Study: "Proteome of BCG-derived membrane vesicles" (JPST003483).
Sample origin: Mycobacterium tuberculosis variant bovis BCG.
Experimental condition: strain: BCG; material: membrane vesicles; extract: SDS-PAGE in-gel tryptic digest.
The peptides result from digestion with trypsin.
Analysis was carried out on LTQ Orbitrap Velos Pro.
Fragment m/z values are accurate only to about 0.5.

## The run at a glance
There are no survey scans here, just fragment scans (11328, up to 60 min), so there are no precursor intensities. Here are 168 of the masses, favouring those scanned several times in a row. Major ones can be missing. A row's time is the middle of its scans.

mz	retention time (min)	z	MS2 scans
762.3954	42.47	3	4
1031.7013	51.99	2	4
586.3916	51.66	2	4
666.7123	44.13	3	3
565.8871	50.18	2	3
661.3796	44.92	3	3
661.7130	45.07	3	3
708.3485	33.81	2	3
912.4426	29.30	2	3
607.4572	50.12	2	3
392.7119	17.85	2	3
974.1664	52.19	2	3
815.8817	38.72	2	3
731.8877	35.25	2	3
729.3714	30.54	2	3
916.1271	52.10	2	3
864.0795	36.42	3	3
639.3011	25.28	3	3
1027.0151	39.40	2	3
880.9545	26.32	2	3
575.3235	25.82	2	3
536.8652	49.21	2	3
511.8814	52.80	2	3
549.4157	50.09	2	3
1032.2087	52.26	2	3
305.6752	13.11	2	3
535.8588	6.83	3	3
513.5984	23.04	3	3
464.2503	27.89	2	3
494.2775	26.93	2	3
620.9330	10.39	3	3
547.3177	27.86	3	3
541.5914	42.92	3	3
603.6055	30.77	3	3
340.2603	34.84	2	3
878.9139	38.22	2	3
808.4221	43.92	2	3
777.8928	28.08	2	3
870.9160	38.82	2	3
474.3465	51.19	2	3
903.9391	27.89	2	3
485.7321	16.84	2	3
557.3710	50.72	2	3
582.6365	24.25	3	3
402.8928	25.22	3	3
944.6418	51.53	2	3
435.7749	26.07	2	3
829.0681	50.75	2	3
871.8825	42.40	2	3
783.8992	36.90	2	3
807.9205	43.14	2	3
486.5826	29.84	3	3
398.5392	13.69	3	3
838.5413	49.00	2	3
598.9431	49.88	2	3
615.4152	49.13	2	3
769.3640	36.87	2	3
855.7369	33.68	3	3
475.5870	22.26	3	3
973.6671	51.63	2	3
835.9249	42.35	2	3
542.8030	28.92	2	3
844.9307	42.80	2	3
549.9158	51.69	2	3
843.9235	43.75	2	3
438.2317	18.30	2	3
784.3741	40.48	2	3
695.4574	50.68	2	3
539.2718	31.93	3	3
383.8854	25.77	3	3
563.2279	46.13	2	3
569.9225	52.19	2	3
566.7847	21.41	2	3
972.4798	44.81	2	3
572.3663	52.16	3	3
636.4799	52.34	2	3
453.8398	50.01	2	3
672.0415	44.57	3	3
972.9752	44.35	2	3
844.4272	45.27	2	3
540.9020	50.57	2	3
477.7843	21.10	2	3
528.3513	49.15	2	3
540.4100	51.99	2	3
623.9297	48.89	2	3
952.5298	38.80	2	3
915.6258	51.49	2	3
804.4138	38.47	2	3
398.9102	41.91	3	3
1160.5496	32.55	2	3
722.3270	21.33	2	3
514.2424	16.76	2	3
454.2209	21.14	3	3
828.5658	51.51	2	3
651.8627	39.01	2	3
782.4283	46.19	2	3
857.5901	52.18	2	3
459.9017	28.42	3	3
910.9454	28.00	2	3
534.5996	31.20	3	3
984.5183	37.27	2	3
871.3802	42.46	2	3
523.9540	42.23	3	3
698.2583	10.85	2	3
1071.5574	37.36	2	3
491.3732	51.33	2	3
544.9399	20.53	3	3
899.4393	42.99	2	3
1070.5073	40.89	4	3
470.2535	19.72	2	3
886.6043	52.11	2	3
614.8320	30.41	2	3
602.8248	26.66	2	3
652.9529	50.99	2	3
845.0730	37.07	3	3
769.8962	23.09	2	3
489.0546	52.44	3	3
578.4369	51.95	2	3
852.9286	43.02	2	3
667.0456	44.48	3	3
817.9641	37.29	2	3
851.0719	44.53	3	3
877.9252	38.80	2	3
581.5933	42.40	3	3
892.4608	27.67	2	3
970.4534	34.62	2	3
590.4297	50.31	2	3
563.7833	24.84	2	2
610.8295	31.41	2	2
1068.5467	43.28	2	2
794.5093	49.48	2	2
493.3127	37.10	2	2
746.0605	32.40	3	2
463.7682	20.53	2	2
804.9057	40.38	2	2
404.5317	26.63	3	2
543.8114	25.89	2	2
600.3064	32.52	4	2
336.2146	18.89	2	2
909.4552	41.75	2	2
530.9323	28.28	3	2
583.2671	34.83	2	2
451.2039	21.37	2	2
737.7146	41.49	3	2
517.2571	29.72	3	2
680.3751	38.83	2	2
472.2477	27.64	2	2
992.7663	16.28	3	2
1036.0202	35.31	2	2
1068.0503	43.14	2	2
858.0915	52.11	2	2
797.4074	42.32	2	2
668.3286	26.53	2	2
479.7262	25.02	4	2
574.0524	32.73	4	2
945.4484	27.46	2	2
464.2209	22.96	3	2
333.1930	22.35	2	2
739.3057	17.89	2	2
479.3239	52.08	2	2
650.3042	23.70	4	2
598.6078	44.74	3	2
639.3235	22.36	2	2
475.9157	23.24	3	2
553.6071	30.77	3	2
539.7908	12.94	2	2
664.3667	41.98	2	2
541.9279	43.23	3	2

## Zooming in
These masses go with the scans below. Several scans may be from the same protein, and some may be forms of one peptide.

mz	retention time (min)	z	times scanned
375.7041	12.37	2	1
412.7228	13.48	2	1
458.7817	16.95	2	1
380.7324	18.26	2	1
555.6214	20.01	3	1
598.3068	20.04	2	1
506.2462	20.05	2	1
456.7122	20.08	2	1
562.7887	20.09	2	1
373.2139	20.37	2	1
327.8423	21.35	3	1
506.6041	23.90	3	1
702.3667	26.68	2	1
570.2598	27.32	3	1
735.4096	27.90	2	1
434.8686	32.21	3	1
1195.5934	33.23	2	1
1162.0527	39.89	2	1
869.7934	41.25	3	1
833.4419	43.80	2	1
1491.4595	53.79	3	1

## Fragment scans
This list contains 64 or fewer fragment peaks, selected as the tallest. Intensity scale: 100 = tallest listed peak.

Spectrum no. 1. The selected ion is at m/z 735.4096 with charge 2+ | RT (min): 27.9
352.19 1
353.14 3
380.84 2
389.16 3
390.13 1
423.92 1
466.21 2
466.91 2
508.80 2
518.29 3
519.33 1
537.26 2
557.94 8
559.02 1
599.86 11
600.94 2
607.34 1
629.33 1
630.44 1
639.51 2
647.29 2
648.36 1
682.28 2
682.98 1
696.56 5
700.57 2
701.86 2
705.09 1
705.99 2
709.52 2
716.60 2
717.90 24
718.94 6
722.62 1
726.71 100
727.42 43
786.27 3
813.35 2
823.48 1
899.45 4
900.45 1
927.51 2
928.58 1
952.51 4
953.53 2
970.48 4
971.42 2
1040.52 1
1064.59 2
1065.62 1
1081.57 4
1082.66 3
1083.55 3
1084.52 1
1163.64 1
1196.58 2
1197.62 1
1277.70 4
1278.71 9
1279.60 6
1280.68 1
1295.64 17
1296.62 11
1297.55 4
Peak labels:
ion	m/z
b3-NH3	353.14
y3	389.16
y4	518.29
y4+i	519.33
y5	647.29
precursor-H2O(2+)	726.71
y6-NH3	786.27
b7	823.48
y7-NH3	899.45
y7-NH3+i	900.45
b8	952.51
b8+i	953.53
y8-NH3	970.48
y8-NH3+i	971.42
b9-NH3	1064.59
b9-NH3+i	1065.62
b9	1081.57
y9-NH3	1083.55
y9-NH3+i	1084.52
b11-H2O	1277.70
b11-NH3	1278.71
b11-NH3+i	1279.60
b11	1295.64
b11+i	1296.62
Best candidate: QQLLALREEVDR
ID confidence: 0.90
Source protein: Proteasome-associated ATPase (mpa, P9WQN5)

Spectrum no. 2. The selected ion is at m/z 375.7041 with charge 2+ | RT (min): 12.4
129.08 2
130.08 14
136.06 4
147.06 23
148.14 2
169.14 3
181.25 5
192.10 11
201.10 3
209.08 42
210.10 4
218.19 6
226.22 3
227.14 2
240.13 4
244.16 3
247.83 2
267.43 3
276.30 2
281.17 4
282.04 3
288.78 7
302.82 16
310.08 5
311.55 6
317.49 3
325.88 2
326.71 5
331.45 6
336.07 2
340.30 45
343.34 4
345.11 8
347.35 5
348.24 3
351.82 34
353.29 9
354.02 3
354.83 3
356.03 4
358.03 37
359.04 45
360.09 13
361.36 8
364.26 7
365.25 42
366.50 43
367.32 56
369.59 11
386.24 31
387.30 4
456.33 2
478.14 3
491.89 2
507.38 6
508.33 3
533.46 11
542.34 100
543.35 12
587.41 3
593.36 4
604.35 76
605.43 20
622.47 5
Peak labels:
ion	m/z
y1-H2O	129.08
y1-NH3	130.08
y1	147.06
b2-NH3	192.10
y2-NH3	201.10
b2	209.08
y2	218.19
b6(2+)	302.82
y6(2+)	340.30
b3	365.25
precursor-H2O(2+)	366.50
y4	386.24
y4+i	387.30
b5	533.46
y5	542.34
y5+i	543.35
b6-NH3	587.41
b6	604.35
b6+i	605.43
Best candidate: AHRPAAQ
ID confidence: 0.99
Source protein: Putative cardiolipin synthase (pgsA2, P9WPG5)

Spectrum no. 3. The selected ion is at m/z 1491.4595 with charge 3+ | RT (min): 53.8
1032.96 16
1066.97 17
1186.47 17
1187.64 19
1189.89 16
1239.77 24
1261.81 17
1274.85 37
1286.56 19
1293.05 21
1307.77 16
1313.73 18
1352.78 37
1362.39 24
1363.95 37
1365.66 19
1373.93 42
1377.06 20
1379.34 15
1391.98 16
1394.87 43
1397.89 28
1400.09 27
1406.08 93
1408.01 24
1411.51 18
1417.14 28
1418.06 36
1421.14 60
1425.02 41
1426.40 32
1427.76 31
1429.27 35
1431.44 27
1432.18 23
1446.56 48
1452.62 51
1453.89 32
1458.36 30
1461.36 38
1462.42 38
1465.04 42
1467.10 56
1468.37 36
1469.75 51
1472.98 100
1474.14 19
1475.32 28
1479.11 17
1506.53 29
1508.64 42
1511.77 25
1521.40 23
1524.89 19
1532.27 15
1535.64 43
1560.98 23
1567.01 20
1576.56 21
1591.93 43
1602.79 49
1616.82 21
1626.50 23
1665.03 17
Peak labels: none made
Best candidate: no reliable match

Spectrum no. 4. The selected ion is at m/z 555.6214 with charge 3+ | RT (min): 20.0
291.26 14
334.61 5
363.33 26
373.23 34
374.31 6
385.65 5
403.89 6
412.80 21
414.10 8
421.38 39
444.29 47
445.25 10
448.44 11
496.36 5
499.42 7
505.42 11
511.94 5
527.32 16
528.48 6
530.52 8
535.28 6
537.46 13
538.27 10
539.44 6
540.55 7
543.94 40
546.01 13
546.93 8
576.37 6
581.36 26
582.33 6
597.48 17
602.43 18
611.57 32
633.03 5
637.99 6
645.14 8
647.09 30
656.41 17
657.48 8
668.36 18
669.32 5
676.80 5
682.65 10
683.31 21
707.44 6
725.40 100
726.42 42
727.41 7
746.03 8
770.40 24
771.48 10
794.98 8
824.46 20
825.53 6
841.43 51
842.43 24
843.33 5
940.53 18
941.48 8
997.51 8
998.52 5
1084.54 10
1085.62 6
Peak labels:
ion	m/z
y5(2+)	291.26
y7(2+)	363.33
y3	373.23
y3+i	374.31
b3	414.10
b7(2+)	421.38
y4	444.29
y4+i	445.25
y9(2+)	448.44
y10-H2O(2+)	496.36
y10(2+)	505.42
b4	527.32
b4+i	528.48
y5	581.36
y5+i	582.33
b11-H2O(2+)	602.43
b11(2+)	611.57
b12(2+)	647.09
b5	656.41
b5+i	657.48
y6	668.36
y6+i	669.32
y7	725.40
y7+i	726.42
b6	770.40
b6+i	771.48
y8	824.46
y8+i	825.53
b7	841.43
b7+i	842.43
b8	940.53
b8+i	941.48
b9	997.51
b9+i	998.52
b10	1084.54
b10+i	1085.62
Best candidate: REQLENAVGSHAPTR
ID confidence: 0.99
Source protein: Proteasome-associated ATPase (mpa, P9WQN5)

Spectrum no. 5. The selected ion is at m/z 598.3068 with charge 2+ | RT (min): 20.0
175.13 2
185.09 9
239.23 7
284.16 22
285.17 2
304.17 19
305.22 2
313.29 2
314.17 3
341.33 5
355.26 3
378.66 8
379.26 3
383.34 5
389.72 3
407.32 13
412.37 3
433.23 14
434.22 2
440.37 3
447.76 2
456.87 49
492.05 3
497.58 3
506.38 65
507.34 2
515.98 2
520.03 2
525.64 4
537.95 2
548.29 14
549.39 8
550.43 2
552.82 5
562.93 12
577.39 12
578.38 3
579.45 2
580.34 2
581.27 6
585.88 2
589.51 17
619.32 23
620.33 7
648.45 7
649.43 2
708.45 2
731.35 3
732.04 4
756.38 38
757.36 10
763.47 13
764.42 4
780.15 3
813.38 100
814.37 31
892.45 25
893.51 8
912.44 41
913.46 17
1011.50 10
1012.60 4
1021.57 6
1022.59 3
Peak labels:
ion	m/z
y1	175.13
b2	185.09
b3	284.16
y2	304.17
a4	355.26
y6(2+)	378.66
b4	383.34
y7(2+)	407.32
a5	412.37
y3	433.23
y3+i	434.22
b5	440.37
y8(2+)	456.87
y9(2+)	506.38
y4	548.29
y10(2+)	562.93
b6	577.39
b6+i	578.38
precursor-H2O(2+)	589.51
y5	619.32
y5+i	620.33
b7	648.45
b7+i	649.43
y6	756.38
y6+i	757.36
b8	763.47
b8+i	764.42
y7	813.38
y7+i	814.37
b9	892.45
b9+i	893.51
y8	912.44
y8+i	913.46
y9	1011.50
y9+i	1012.60
b10	1021.57
b10+i	1022.59
Best candidate: ALVVGHADEER
ID confidence: 0.99
Source protein: Proteasome-associated ATPase (mpa, P9WQN5)

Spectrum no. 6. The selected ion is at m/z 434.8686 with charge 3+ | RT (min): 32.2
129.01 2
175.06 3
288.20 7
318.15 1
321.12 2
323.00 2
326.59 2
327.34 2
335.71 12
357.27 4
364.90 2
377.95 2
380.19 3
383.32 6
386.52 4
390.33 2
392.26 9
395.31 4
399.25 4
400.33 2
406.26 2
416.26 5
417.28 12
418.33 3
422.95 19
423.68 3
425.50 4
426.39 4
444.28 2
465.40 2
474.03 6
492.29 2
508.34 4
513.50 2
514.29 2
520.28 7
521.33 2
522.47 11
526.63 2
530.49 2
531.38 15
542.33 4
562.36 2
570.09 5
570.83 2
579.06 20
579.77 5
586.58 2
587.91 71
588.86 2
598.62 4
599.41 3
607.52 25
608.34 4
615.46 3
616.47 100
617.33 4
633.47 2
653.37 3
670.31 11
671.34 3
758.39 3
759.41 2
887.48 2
Peak labels: none made
Best candidate: unassigned

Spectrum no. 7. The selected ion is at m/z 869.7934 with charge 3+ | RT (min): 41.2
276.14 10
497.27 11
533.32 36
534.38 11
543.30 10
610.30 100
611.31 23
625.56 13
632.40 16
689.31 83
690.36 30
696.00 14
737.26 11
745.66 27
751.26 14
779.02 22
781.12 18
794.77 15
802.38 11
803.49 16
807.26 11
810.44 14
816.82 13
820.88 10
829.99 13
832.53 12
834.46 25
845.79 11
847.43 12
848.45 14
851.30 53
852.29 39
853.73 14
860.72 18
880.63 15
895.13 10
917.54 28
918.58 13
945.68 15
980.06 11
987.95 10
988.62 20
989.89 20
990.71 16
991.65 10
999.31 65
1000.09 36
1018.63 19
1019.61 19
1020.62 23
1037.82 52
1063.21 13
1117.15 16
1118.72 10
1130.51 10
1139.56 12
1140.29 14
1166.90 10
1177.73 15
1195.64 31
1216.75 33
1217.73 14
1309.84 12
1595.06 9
Peak labels:
ion	m/z
y2	276.14
b5	497.27
y4	533.32
y4+i	534.38
b6	610.30
b6+i	611.31
y5	632.40
y6	689.31
b14(2+)	696.00
b15(2+)	745.66
y7	802.38
b17(2+)	845.79
y8	917.54
y8+i	918.58
b20(2+)	987.95
y19(2+)	999.31
y9	1018.63
b10	1020.62
b21(2+)	1037.82
y22(2+)	1139.56
y11	1216.75
y11+i	1217.73
Best candidate: VNDPALPELAGVDVVVTDLGVEQTR at M+1
ID confidence: 0.75
Source protein: Magnesium transporter MgtE (A4S10_01312, A0AA44LN24), if the peptide is right

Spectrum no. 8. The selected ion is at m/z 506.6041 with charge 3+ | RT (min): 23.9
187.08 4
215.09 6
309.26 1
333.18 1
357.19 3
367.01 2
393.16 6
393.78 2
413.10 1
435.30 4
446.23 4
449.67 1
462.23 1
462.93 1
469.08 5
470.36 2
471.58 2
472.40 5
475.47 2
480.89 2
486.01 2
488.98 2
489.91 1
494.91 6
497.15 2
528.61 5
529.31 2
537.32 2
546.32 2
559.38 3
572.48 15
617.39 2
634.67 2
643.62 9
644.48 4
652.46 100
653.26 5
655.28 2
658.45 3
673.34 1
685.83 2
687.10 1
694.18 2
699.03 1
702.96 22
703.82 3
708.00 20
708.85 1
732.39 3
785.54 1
Peak labels:
ion	m/z
a2	187.08
b2	215.09
b3-H2O	357.19
b5	559.38
y11(2+)	572.48
y6	617.39
y12-H2O(2+) or y12-NH3(2+)	643.62
y12(2+)	652.46
y13(2+)	702.96
y7	732.39
Best candidate: LTC[Carbamidomethyl]SPNIDAASLKK
ID confidence: 0.99
Source protein: Proteasome-associated ATPase (mpa, P9WQN5)

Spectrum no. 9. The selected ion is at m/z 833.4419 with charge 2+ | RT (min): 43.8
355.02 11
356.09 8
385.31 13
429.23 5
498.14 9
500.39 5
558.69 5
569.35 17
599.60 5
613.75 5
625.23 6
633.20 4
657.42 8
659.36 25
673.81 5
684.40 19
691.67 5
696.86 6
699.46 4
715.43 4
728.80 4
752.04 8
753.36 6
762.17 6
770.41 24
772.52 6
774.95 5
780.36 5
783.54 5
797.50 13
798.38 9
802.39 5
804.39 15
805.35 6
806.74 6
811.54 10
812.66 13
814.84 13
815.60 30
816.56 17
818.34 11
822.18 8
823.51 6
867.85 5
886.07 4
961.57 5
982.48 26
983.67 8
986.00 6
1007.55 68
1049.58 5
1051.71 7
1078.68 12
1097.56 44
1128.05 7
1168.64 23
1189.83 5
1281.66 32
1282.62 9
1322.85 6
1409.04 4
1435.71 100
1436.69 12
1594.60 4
Peak labels:
ion	m/z
b3	385.31
b4	498.14
b5	569.35
y6	659.36
b6	684.40
a7	753.36
y7	772.52
y9	982.48
y9+i	983.67
b9	1007.55
b10	1078.68
y10	1097.56
y11	1168.64
y12	1281.66
y12+i	1282.62
b12	1322.85
b13	1435.71
b13+i	1436.69
Best candidate: VVWLADPLIAEDLPD
ID confidence: 0.99
Source protein: Proteasome-associated ATPase (mpa, P9WQN5)

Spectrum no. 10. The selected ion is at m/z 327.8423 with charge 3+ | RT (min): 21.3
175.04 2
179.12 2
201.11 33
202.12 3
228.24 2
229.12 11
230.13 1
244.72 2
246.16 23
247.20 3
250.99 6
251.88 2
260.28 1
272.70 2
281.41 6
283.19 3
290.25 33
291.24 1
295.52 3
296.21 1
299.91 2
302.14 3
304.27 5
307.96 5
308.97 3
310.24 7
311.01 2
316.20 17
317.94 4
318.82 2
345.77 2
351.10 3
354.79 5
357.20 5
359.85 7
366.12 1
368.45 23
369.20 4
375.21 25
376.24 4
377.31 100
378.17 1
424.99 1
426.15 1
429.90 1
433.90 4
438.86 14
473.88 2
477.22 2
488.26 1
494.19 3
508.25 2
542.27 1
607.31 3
Peak labels:
ion	m/z
y1	175.04
a2	201.11
b2	229.12
y4(2+)	244.72
y2	246.16
b5(2+)	304.27
y3-H2O	357.20
y6-H2O(2+) or b6(2+)	368.45
y3	375.21
y3+i	376.24
y6(2+)	377.31
y7(2+)	433.90
b4	494.19
b5	607.31
Best candidate: DIHQLEAR
ID confidence: 0.99
Source protein: Proteasome-associated ATPase (mpa, P9WQN5)

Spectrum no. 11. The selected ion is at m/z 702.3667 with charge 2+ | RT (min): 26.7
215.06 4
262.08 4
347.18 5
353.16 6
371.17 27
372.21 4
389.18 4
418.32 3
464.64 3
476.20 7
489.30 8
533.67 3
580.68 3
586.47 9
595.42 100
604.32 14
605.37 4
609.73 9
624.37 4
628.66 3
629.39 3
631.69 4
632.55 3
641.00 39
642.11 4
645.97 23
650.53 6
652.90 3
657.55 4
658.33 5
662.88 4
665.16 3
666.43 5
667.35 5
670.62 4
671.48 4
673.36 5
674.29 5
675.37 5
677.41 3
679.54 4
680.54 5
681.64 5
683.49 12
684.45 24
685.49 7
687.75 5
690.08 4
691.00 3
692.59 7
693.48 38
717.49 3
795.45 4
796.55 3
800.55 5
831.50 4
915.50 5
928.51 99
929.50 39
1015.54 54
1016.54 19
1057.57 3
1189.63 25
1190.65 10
Relative to scan 8, the neutral mass is about 114.07 Da lighter. Recurring here: scan 8's b2. Moved by the same mass, divided by the ion's charge: scan 8's y12(2+) to 595.42 (y11(2+) here), y13(2+) to 645.97 (y12(2+) here).
Peak labels:
ion	m/z
b2	215.06
y3	347.18
b3-H2O	371.17
b3-H2O+i	372.21
b3	389.18
y4	418.32
b4	476.20
y5	489.30
y11-H2O(2+) or y6-H2O	586.47
y11(2+)	595.42
y6	604.32
y6+i	605.37
y12(2+)	645.97
precursor-H2O(2+)	693.48
y7	717.49
y8	831.50
b8	915.50
y9	928.51
y9+i	929.50
y10	1015.54
y10+i	1016.54
b10	1057.57
y11	1189.63
y11+i	1190.65
Best candidate: LTC[Propionamide]SPNIDAASLK
ID confidence: 0.90
Source protein: Proteasome-associated ATPase (mpa, P9WQN5)

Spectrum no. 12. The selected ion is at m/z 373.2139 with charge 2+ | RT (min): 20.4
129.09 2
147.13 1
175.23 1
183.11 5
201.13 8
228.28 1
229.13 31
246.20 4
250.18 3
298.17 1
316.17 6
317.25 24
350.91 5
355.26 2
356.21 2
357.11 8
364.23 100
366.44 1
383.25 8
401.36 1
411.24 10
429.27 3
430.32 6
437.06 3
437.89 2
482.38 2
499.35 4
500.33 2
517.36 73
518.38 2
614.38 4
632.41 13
Peak labels:
ion	m/z
a2	201.13
b2	229.13
y2	246.20
y5-H2O(2+)	250.18
b3	316.17
y3	317.25
precursor-H2O(2+)	364.23
b4-H2O	411.24
b4	429.27
y4	430.32
y5-H2O	499.35
y5	517.36
y5+i	518.38
y6-H2O	614.38
y6	632.41
Best candidate: IDSLAAR
ID confidence: 0.98
Source protein: Proteasome-associated ATPase (mpa, P9WQN5)

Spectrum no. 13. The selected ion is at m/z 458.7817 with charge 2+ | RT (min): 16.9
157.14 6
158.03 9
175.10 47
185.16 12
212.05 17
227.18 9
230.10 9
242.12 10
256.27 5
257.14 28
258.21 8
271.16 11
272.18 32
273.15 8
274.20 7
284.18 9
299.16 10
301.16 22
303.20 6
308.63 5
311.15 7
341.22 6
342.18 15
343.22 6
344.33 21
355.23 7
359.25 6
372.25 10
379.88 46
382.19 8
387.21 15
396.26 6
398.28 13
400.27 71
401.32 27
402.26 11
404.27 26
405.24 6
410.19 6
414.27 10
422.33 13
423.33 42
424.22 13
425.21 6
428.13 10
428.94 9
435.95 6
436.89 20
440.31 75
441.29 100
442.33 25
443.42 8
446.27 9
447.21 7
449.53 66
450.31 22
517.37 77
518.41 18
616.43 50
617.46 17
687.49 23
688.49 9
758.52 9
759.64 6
Peak labels:
ion	m/z
y1-H2O	157.14
y1	175.10
b3-H2O	212.05
b3	230.10
b4	301.16
y2	303.20
y5(2+)	308.63
y6(2+)	344.33
y7(2+)	379.88
b5-H2O	382.19
y3-NH3	387.21
b5	400.27
b5+i	401.32
y3	404.27
y3+i	405.24
y8(2+)	423.33
precursor-H2O(2+)	449.53
y4	517.37
y4+i	518.41
y5	616.43
y5+i	617.46
y6	687.49
y6+i	688.49
y7	758.52
y7+i	759.64
Best candidate: ASAAVITKR
ID confidence: 0.99
Source protein: Uncharacterized HTH-type transcriptional regulator Rv2912c (Rv2912c, P9WMC7)

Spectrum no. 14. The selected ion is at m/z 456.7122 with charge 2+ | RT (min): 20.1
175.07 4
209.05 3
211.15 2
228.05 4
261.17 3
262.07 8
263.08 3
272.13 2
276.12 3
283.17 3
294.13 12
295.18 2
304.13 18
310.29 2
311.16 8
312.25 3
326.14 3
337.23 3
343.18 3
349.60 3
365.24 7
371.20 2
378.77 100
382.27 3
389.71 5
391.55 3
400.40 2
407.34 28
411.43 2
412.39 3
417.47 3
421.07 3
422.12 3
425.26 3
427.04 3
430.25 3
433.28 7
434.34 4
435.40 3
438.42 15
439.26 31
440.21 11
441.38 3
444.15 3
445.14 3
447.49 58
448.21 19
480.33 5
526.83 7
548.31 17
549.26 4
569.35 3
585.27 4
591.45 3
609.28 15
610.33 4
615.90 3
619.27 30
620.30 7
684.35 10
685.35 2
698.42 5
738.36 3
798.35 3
Relative to scan 5, this peptide measures about 283.19 Da lighter. Shared peaks include scan 5's y1, y2, y3, y4, y5, y6(2+) and y7(2+). Moved by the same mass: that scan's b6 to 294.13 (b3 here), b7 to 365.24 (b4 here), b8 to 480.33 (b5 here), b9 to 609.28 (b6 here).
Peak labels:
ion	m/z
y1	175.07
b3-H2O	276.12
b3	294.13
y2	304.13
b4	365.24
y6(2+)	378.77
y7(2+)	407.34
y3	433.28
precursor-H2O(2+)	447.49
b5	480.33
y4	548.31
y4+i	549.26
b6	609.28
b6+i	610.33
y5	619.27
y5+i	620.30
Best candidate: VGHADEER
ID confidence: 0.99
Source protein: Proteasome-associated ATPase (mpa, P9WQN5)

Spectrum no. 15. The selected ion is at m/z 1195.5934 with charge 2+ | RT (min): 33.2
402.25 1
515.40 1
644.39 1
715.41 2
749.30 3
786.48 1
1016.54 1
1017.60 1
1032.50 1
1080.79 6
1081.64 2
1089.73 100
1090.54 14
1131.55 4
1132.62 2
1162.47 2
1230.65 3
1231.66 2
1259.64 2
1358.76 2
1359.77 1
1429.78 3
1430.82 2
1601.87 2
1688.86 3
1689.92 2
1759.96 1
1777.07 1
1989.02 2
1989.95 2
Peak labels:
ion	m/z
y4	402.25
y5	515.40
y6	644.39
y7	715.41
y8	786.48
y10	1016.54
b11	1032.50
y22-H2O(2+)	1080.79
y22(2+)	1089.73
y11	1131.55
y12	1230.65
b13	1259.64
y13	1358.76
y13+i	1359.77
y14	1429.78
y14+i	1430.82
y16	1601.87
y17	1688.86
y17+i	1689.92
b20	1989.02
b20+i	1989.95
Best candidate: LVPGYTASGDAQVDETAAEIGLGR
ID confidence: 0.99
Source protein: Uncharacterized protein Rv0877 (Rv0877, P9WKR3)

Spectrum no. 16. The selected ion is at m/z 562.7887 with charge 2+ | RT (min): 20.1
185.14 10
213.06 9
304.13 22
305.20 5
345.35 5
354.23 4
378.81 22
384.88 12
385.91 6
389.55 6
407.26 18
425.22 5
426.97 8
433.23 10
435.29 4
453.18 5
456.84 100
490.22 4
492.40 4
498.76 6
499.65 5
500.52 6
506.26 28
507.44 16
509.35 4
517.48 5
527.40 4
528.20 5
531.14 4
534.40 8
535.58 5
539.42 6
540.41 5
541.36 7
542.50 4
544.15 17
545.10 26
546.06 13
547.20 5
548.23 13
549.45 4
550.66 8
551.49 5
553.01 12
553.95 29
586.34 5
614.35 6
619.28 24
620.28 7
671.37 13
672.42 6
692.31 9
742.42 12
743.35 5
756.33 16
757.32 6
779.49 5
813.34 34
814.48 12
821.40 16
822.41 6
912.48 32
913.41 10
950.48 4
Relative to scan 5, this peptide measures about 71.04 Da lighter. Shared peaks include that scan's y4, y5, y6, y6(2+), y7, y7(2+), y8 and y8(2+). Shifted by that mass: scan 5's b3 to 213.06 (b2 here), b6 to 506.26 (b5 here), b8 to 692.31 (b7 here), b9 to 821.40 (b8 here), b10 to 950.48 (b9 here).
Peak labels:
ion	m/z
a2	185.14
b2	213.06
y2	304.13
y6(2+)	378.81
y7(2+)	407.26
y3	433.23
y8(2+)	456.84
b5	506.26
y4-NH3	531.14
y4	548.23
precursor-H2O(2+)	553.95
y5	619.28
y5+i	620.28
b7	692.31
y6	756.33
y6+i	757.32
y7	813.34
y7+i	814.48
b8	821.40
b8+i	822.41
y8	912.48
y8+i	913.41
b9	950.48
Best candidate: LVVGHADEER
ID confidence: 0.99
Source protein: Proteasome-associated ATPase (mpa, P9WQN5)

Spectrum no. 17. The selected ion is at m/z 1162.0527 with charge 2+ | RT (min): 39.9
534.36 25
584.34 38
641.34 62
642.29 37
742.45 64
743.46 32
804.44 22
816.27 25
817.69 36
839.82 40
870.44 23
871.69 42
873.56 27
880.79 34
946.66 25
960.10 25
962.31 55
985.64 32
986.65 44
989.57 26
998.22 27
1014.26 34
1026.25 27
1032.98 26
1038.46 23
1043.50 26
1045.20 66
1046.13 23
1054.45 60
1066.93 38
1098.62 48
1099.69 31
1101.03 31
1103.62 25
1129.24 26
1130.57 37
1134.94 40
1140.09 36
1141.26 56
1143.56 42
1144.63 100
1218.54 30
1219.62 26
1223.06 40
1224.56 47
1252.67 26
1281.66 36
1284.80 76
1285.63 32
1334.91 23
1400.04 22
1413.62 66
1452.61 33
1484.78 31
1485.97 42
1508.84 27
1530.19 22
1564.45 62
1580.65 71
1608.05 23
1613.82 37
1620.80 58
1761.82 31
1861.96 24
Peak labels:
ion	m/z
a5	534.36
y6	584.34
y7	641.34
y8	742.45
y8+i	743.46
y10	870.44
y11	985.64
b9	1038.46
y12	1098.62
y12+i	1099.69
b10	1224.56
y13	1284.80
y13+i	1285.63
y14	1413.62
b12	1452.61
y15	1484.78
b14	1580.65
y16	1613.82
y18	1861.96
Best candidate: FSPETFEAEWLDGATGPALGAR at M+1
ID confidence: 0.99
Source protein: SRPBCC family protein (J8J21_08035, A0ABD4Q0T7)

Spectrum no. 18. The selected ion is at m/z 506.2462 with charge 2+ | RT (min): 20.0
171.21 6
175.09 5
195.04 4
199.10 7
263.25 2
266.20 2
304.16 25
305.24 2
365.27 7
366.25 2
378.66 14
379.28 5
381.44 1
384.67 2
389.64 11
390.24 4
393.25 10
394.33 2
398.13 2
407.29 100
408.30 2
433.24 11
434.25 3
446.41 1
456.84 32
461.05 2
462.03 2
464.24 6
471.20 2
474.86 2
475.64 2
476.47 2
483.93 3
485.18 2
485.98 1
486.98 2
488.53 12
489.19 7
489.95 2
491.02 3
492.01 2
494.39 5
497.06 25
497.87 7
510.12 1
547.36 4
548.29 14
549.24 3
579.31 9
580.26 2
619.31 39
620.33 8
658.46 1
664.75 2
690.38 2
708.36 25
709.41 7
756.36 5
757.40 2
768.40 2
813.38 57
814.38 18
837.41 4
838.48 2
Compared with scan 14, the neutral mass is about 99.07 Da heavier. Recurring here: that scan's y1, y2, y3, y4, y5, y6(2+) and y7(2+). Shifted by that mass: scan 14's b3 to 393.25 (b4 here), b4 to 464.24 (b5 here), b5 to 579.31 (b6 here), b6 to 708.36 (b7 here).
Peak labels:
ion	m/z
a2	171.21
y1	175.09
b2	199.10
y2	304.16
a4	365.27
y6(2+)	378.66
b4	393.25
b4+i	394.33
y7(2+)	407.29
y3	433.24
y3+i	434.25
y8(2+)	456.84
b5	464.24
precursor-H2O(2+)	497.06
y4	548.29
y4+i	549.24
b6	579.31
b6+i	580.26
y5	619.31
y5+i	620.33
b7	708.36
b7+i	709.41
y6	756.36
y6+i	757.40
y7	813.38
y7+i	814.38
b8	837.41
b8+i	838.48
Best candidate: VVGHADEER
ID confidence: 0.99
Source protein: Proteasome-associated ATPase (mpa, P9WQN5)

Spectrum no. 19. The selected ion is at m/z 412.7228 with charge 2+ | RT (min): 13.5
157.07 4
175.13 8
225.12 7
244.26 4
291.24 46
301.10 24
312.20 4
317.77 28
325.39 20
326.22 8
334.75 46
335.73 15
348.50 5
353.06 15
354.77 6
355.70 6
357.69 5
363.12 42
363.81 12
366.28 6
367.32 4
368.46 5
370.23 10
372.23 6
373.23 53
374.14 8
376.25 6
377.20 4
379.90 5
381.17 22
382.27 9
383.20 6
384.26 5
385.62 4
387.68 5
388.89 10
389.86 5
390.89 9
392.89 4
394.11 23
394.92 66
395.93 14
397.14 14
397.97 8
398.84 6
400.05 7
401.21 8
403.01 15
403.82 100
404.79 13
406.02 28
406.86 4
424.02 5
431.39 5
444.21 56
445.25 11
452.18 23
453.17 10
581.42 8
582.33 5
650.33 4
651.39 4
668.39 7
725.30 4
Against scan 4, this peptide measures about 840.41 Da lighter. Recurring here: scan 4's y3, y4, y5, y5(2+), y6 and y7. Shifted by that mass: that scan's b10 to 244.26 (b3 here).
Peak labels:
ion	m/z
y1	175.13
b3	244.26
y5(2+)	291.24
y6(2+)	334.75
y7(2+) or b4-H2O	363.12
y3	373.23
y3+i	374.14
b4	381.17
precursor-H2O(2+)	403.82
y4	444.21
y4+i	445.25
b5	452.18
b5+i	453.17
y5	581.42
y6	668.39
y7	725.30
Best candidate: VGSHAPTR
ID confidence: 0.99
Source protein: Proteasome-associated ATPase (mpa, P9WQN5)

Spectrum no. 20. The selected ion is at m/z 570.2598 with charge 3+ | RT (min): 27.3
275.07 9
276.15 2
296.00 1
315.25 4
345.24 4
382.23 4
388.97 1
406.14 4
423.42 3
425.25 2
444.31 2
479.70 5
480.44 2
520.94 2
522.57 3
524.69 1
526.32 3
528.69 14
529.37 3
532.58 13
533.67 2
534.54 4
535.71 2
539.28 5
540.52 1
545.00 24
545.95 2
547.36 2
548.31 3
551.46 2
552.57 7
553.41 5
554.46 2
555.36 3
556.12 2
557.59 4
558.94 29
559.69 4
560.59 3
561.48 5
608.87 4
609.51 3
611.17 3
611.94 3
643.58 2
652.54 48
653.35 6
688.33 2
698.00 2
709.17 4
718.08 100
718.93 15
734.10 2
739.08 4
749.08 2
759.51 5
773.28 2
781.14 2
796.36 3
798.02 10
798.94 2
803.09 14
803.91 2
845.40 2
Peak labels: none made
Best candidate: unidentified

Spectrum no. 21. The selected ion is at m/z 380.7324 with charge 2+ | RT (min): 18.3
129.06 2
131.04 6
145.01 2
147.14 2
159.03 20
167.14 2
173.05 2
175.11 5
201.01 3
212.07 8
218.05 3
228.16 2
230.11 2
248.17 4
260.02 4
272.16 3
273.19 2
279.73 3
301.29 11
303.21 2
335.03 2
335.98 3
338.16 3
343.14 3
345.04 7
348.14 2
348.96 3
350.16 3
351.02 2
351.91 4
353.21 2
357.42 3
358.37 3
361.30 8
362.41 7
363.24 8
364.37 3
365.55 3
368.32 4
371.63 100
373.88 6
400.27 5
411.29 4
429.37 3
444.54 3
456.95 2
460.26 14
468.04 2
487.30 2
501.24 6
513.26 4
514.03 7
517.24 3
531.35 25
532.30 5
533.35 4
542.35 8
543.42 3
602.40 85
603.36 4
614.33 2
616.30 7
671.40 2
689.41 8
Against scan 13, the neutral mass is about 156.10 Da lighter. Recurring here: scan 13's b4 and b5. Shifted by that mass: scan 13's y2 to 147.14 (y1 here), y3 to 248.17 (y2 here), y4 to 361.30 (y3 here), y5 to 460.26 (y4 here), y6 to 531.35 (y5 here).
Peak labels:
ion	m/z
a2	131.04
y1	147.14
b2	159.03
b3-H2O	212.07
y2	248.17
b4	301.29
y3	361.30
precursor-H2O(2+)	371.63
b5	400.27
y4	460.26
y5	531.35
y5+i	532.30
y6	602.40
y6+i	603.36
b7	614.33
y7-H2O	671.40
y7	689.41
Best candidate: ASAAVITK
ID confidence: 0.99
Source protein: Uncharacterized HTH-type transcriptional regulator Rv2912c (Rv2912c, P9WMC7)

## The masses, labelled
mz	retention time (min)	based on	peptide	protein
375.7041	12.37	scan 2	AHRPAAQ	pgsA2
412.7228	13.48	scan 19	VGSHAPTR	mpa
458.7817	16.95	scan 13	ASAAVITKR	Rv2912c
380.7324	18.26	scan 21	ASAAVITK	Rv2912c
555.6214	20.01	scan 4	REQLENAVGSHAPTR	mpa
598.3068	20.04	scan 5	ALVVGHADEER	mpa
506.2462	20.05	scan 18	VVGHADEER	mpa
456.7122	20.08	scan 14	VGHADEER	mpa
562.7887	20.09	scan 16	LVVGHADEER	mpa
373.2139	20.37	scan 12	IDSLAAR	mpa
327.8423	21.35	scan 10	DIHQLEAR	mpa
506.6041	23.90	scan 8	LTC[Carbamidomethyl]SPNIDAASLKK	mpa
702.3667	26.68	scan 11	LTC[Propionamide]SPNIDAASLK	mpa
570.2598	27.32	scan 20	unknown	-
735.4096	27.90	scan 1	QQLLALREEVDR	mpa
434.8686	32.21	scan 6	unknown	-
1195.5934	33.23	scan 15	LVPGYTASGDAQVDETAAEIGLGR	Rv0877
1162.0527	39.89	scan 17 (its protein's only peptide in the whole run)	FSPETFEAEWLDGATGPALGAR at M+1	SRPBCC family protein (A0ABD4Q0T7) (rests on one peptide)
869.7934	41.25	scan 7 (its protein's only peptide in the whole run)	VNDPALPELAGVDVVVTDLGVEQTR at M+1 (uncertain)	Magnesium transporter MgtE (A0AA44LN24), if the peptide is right (rests on one peptide)
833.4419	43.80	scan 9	VVWLADPLIAEDLPD	mpa
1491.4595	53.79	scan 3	unknown	-

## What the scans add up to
- Scans 1, 4, 5, 8, 9, 10, 11, 12, 14, 16, 18 and 19: 12 peptides of Proteasome-associated ATPase (mpa, P9WQN5). These scans cover residues 37-51, 55-69, 82-93, 124-137 and 174-199 of its 609 residues.
- Scans 13 and 21: 2 peptides of Uncharacterized HTH-type transcriptional regulator Rv2912c (Rv2912c, P9WMC7). These scans cover residues 32-40 of its 195 residues.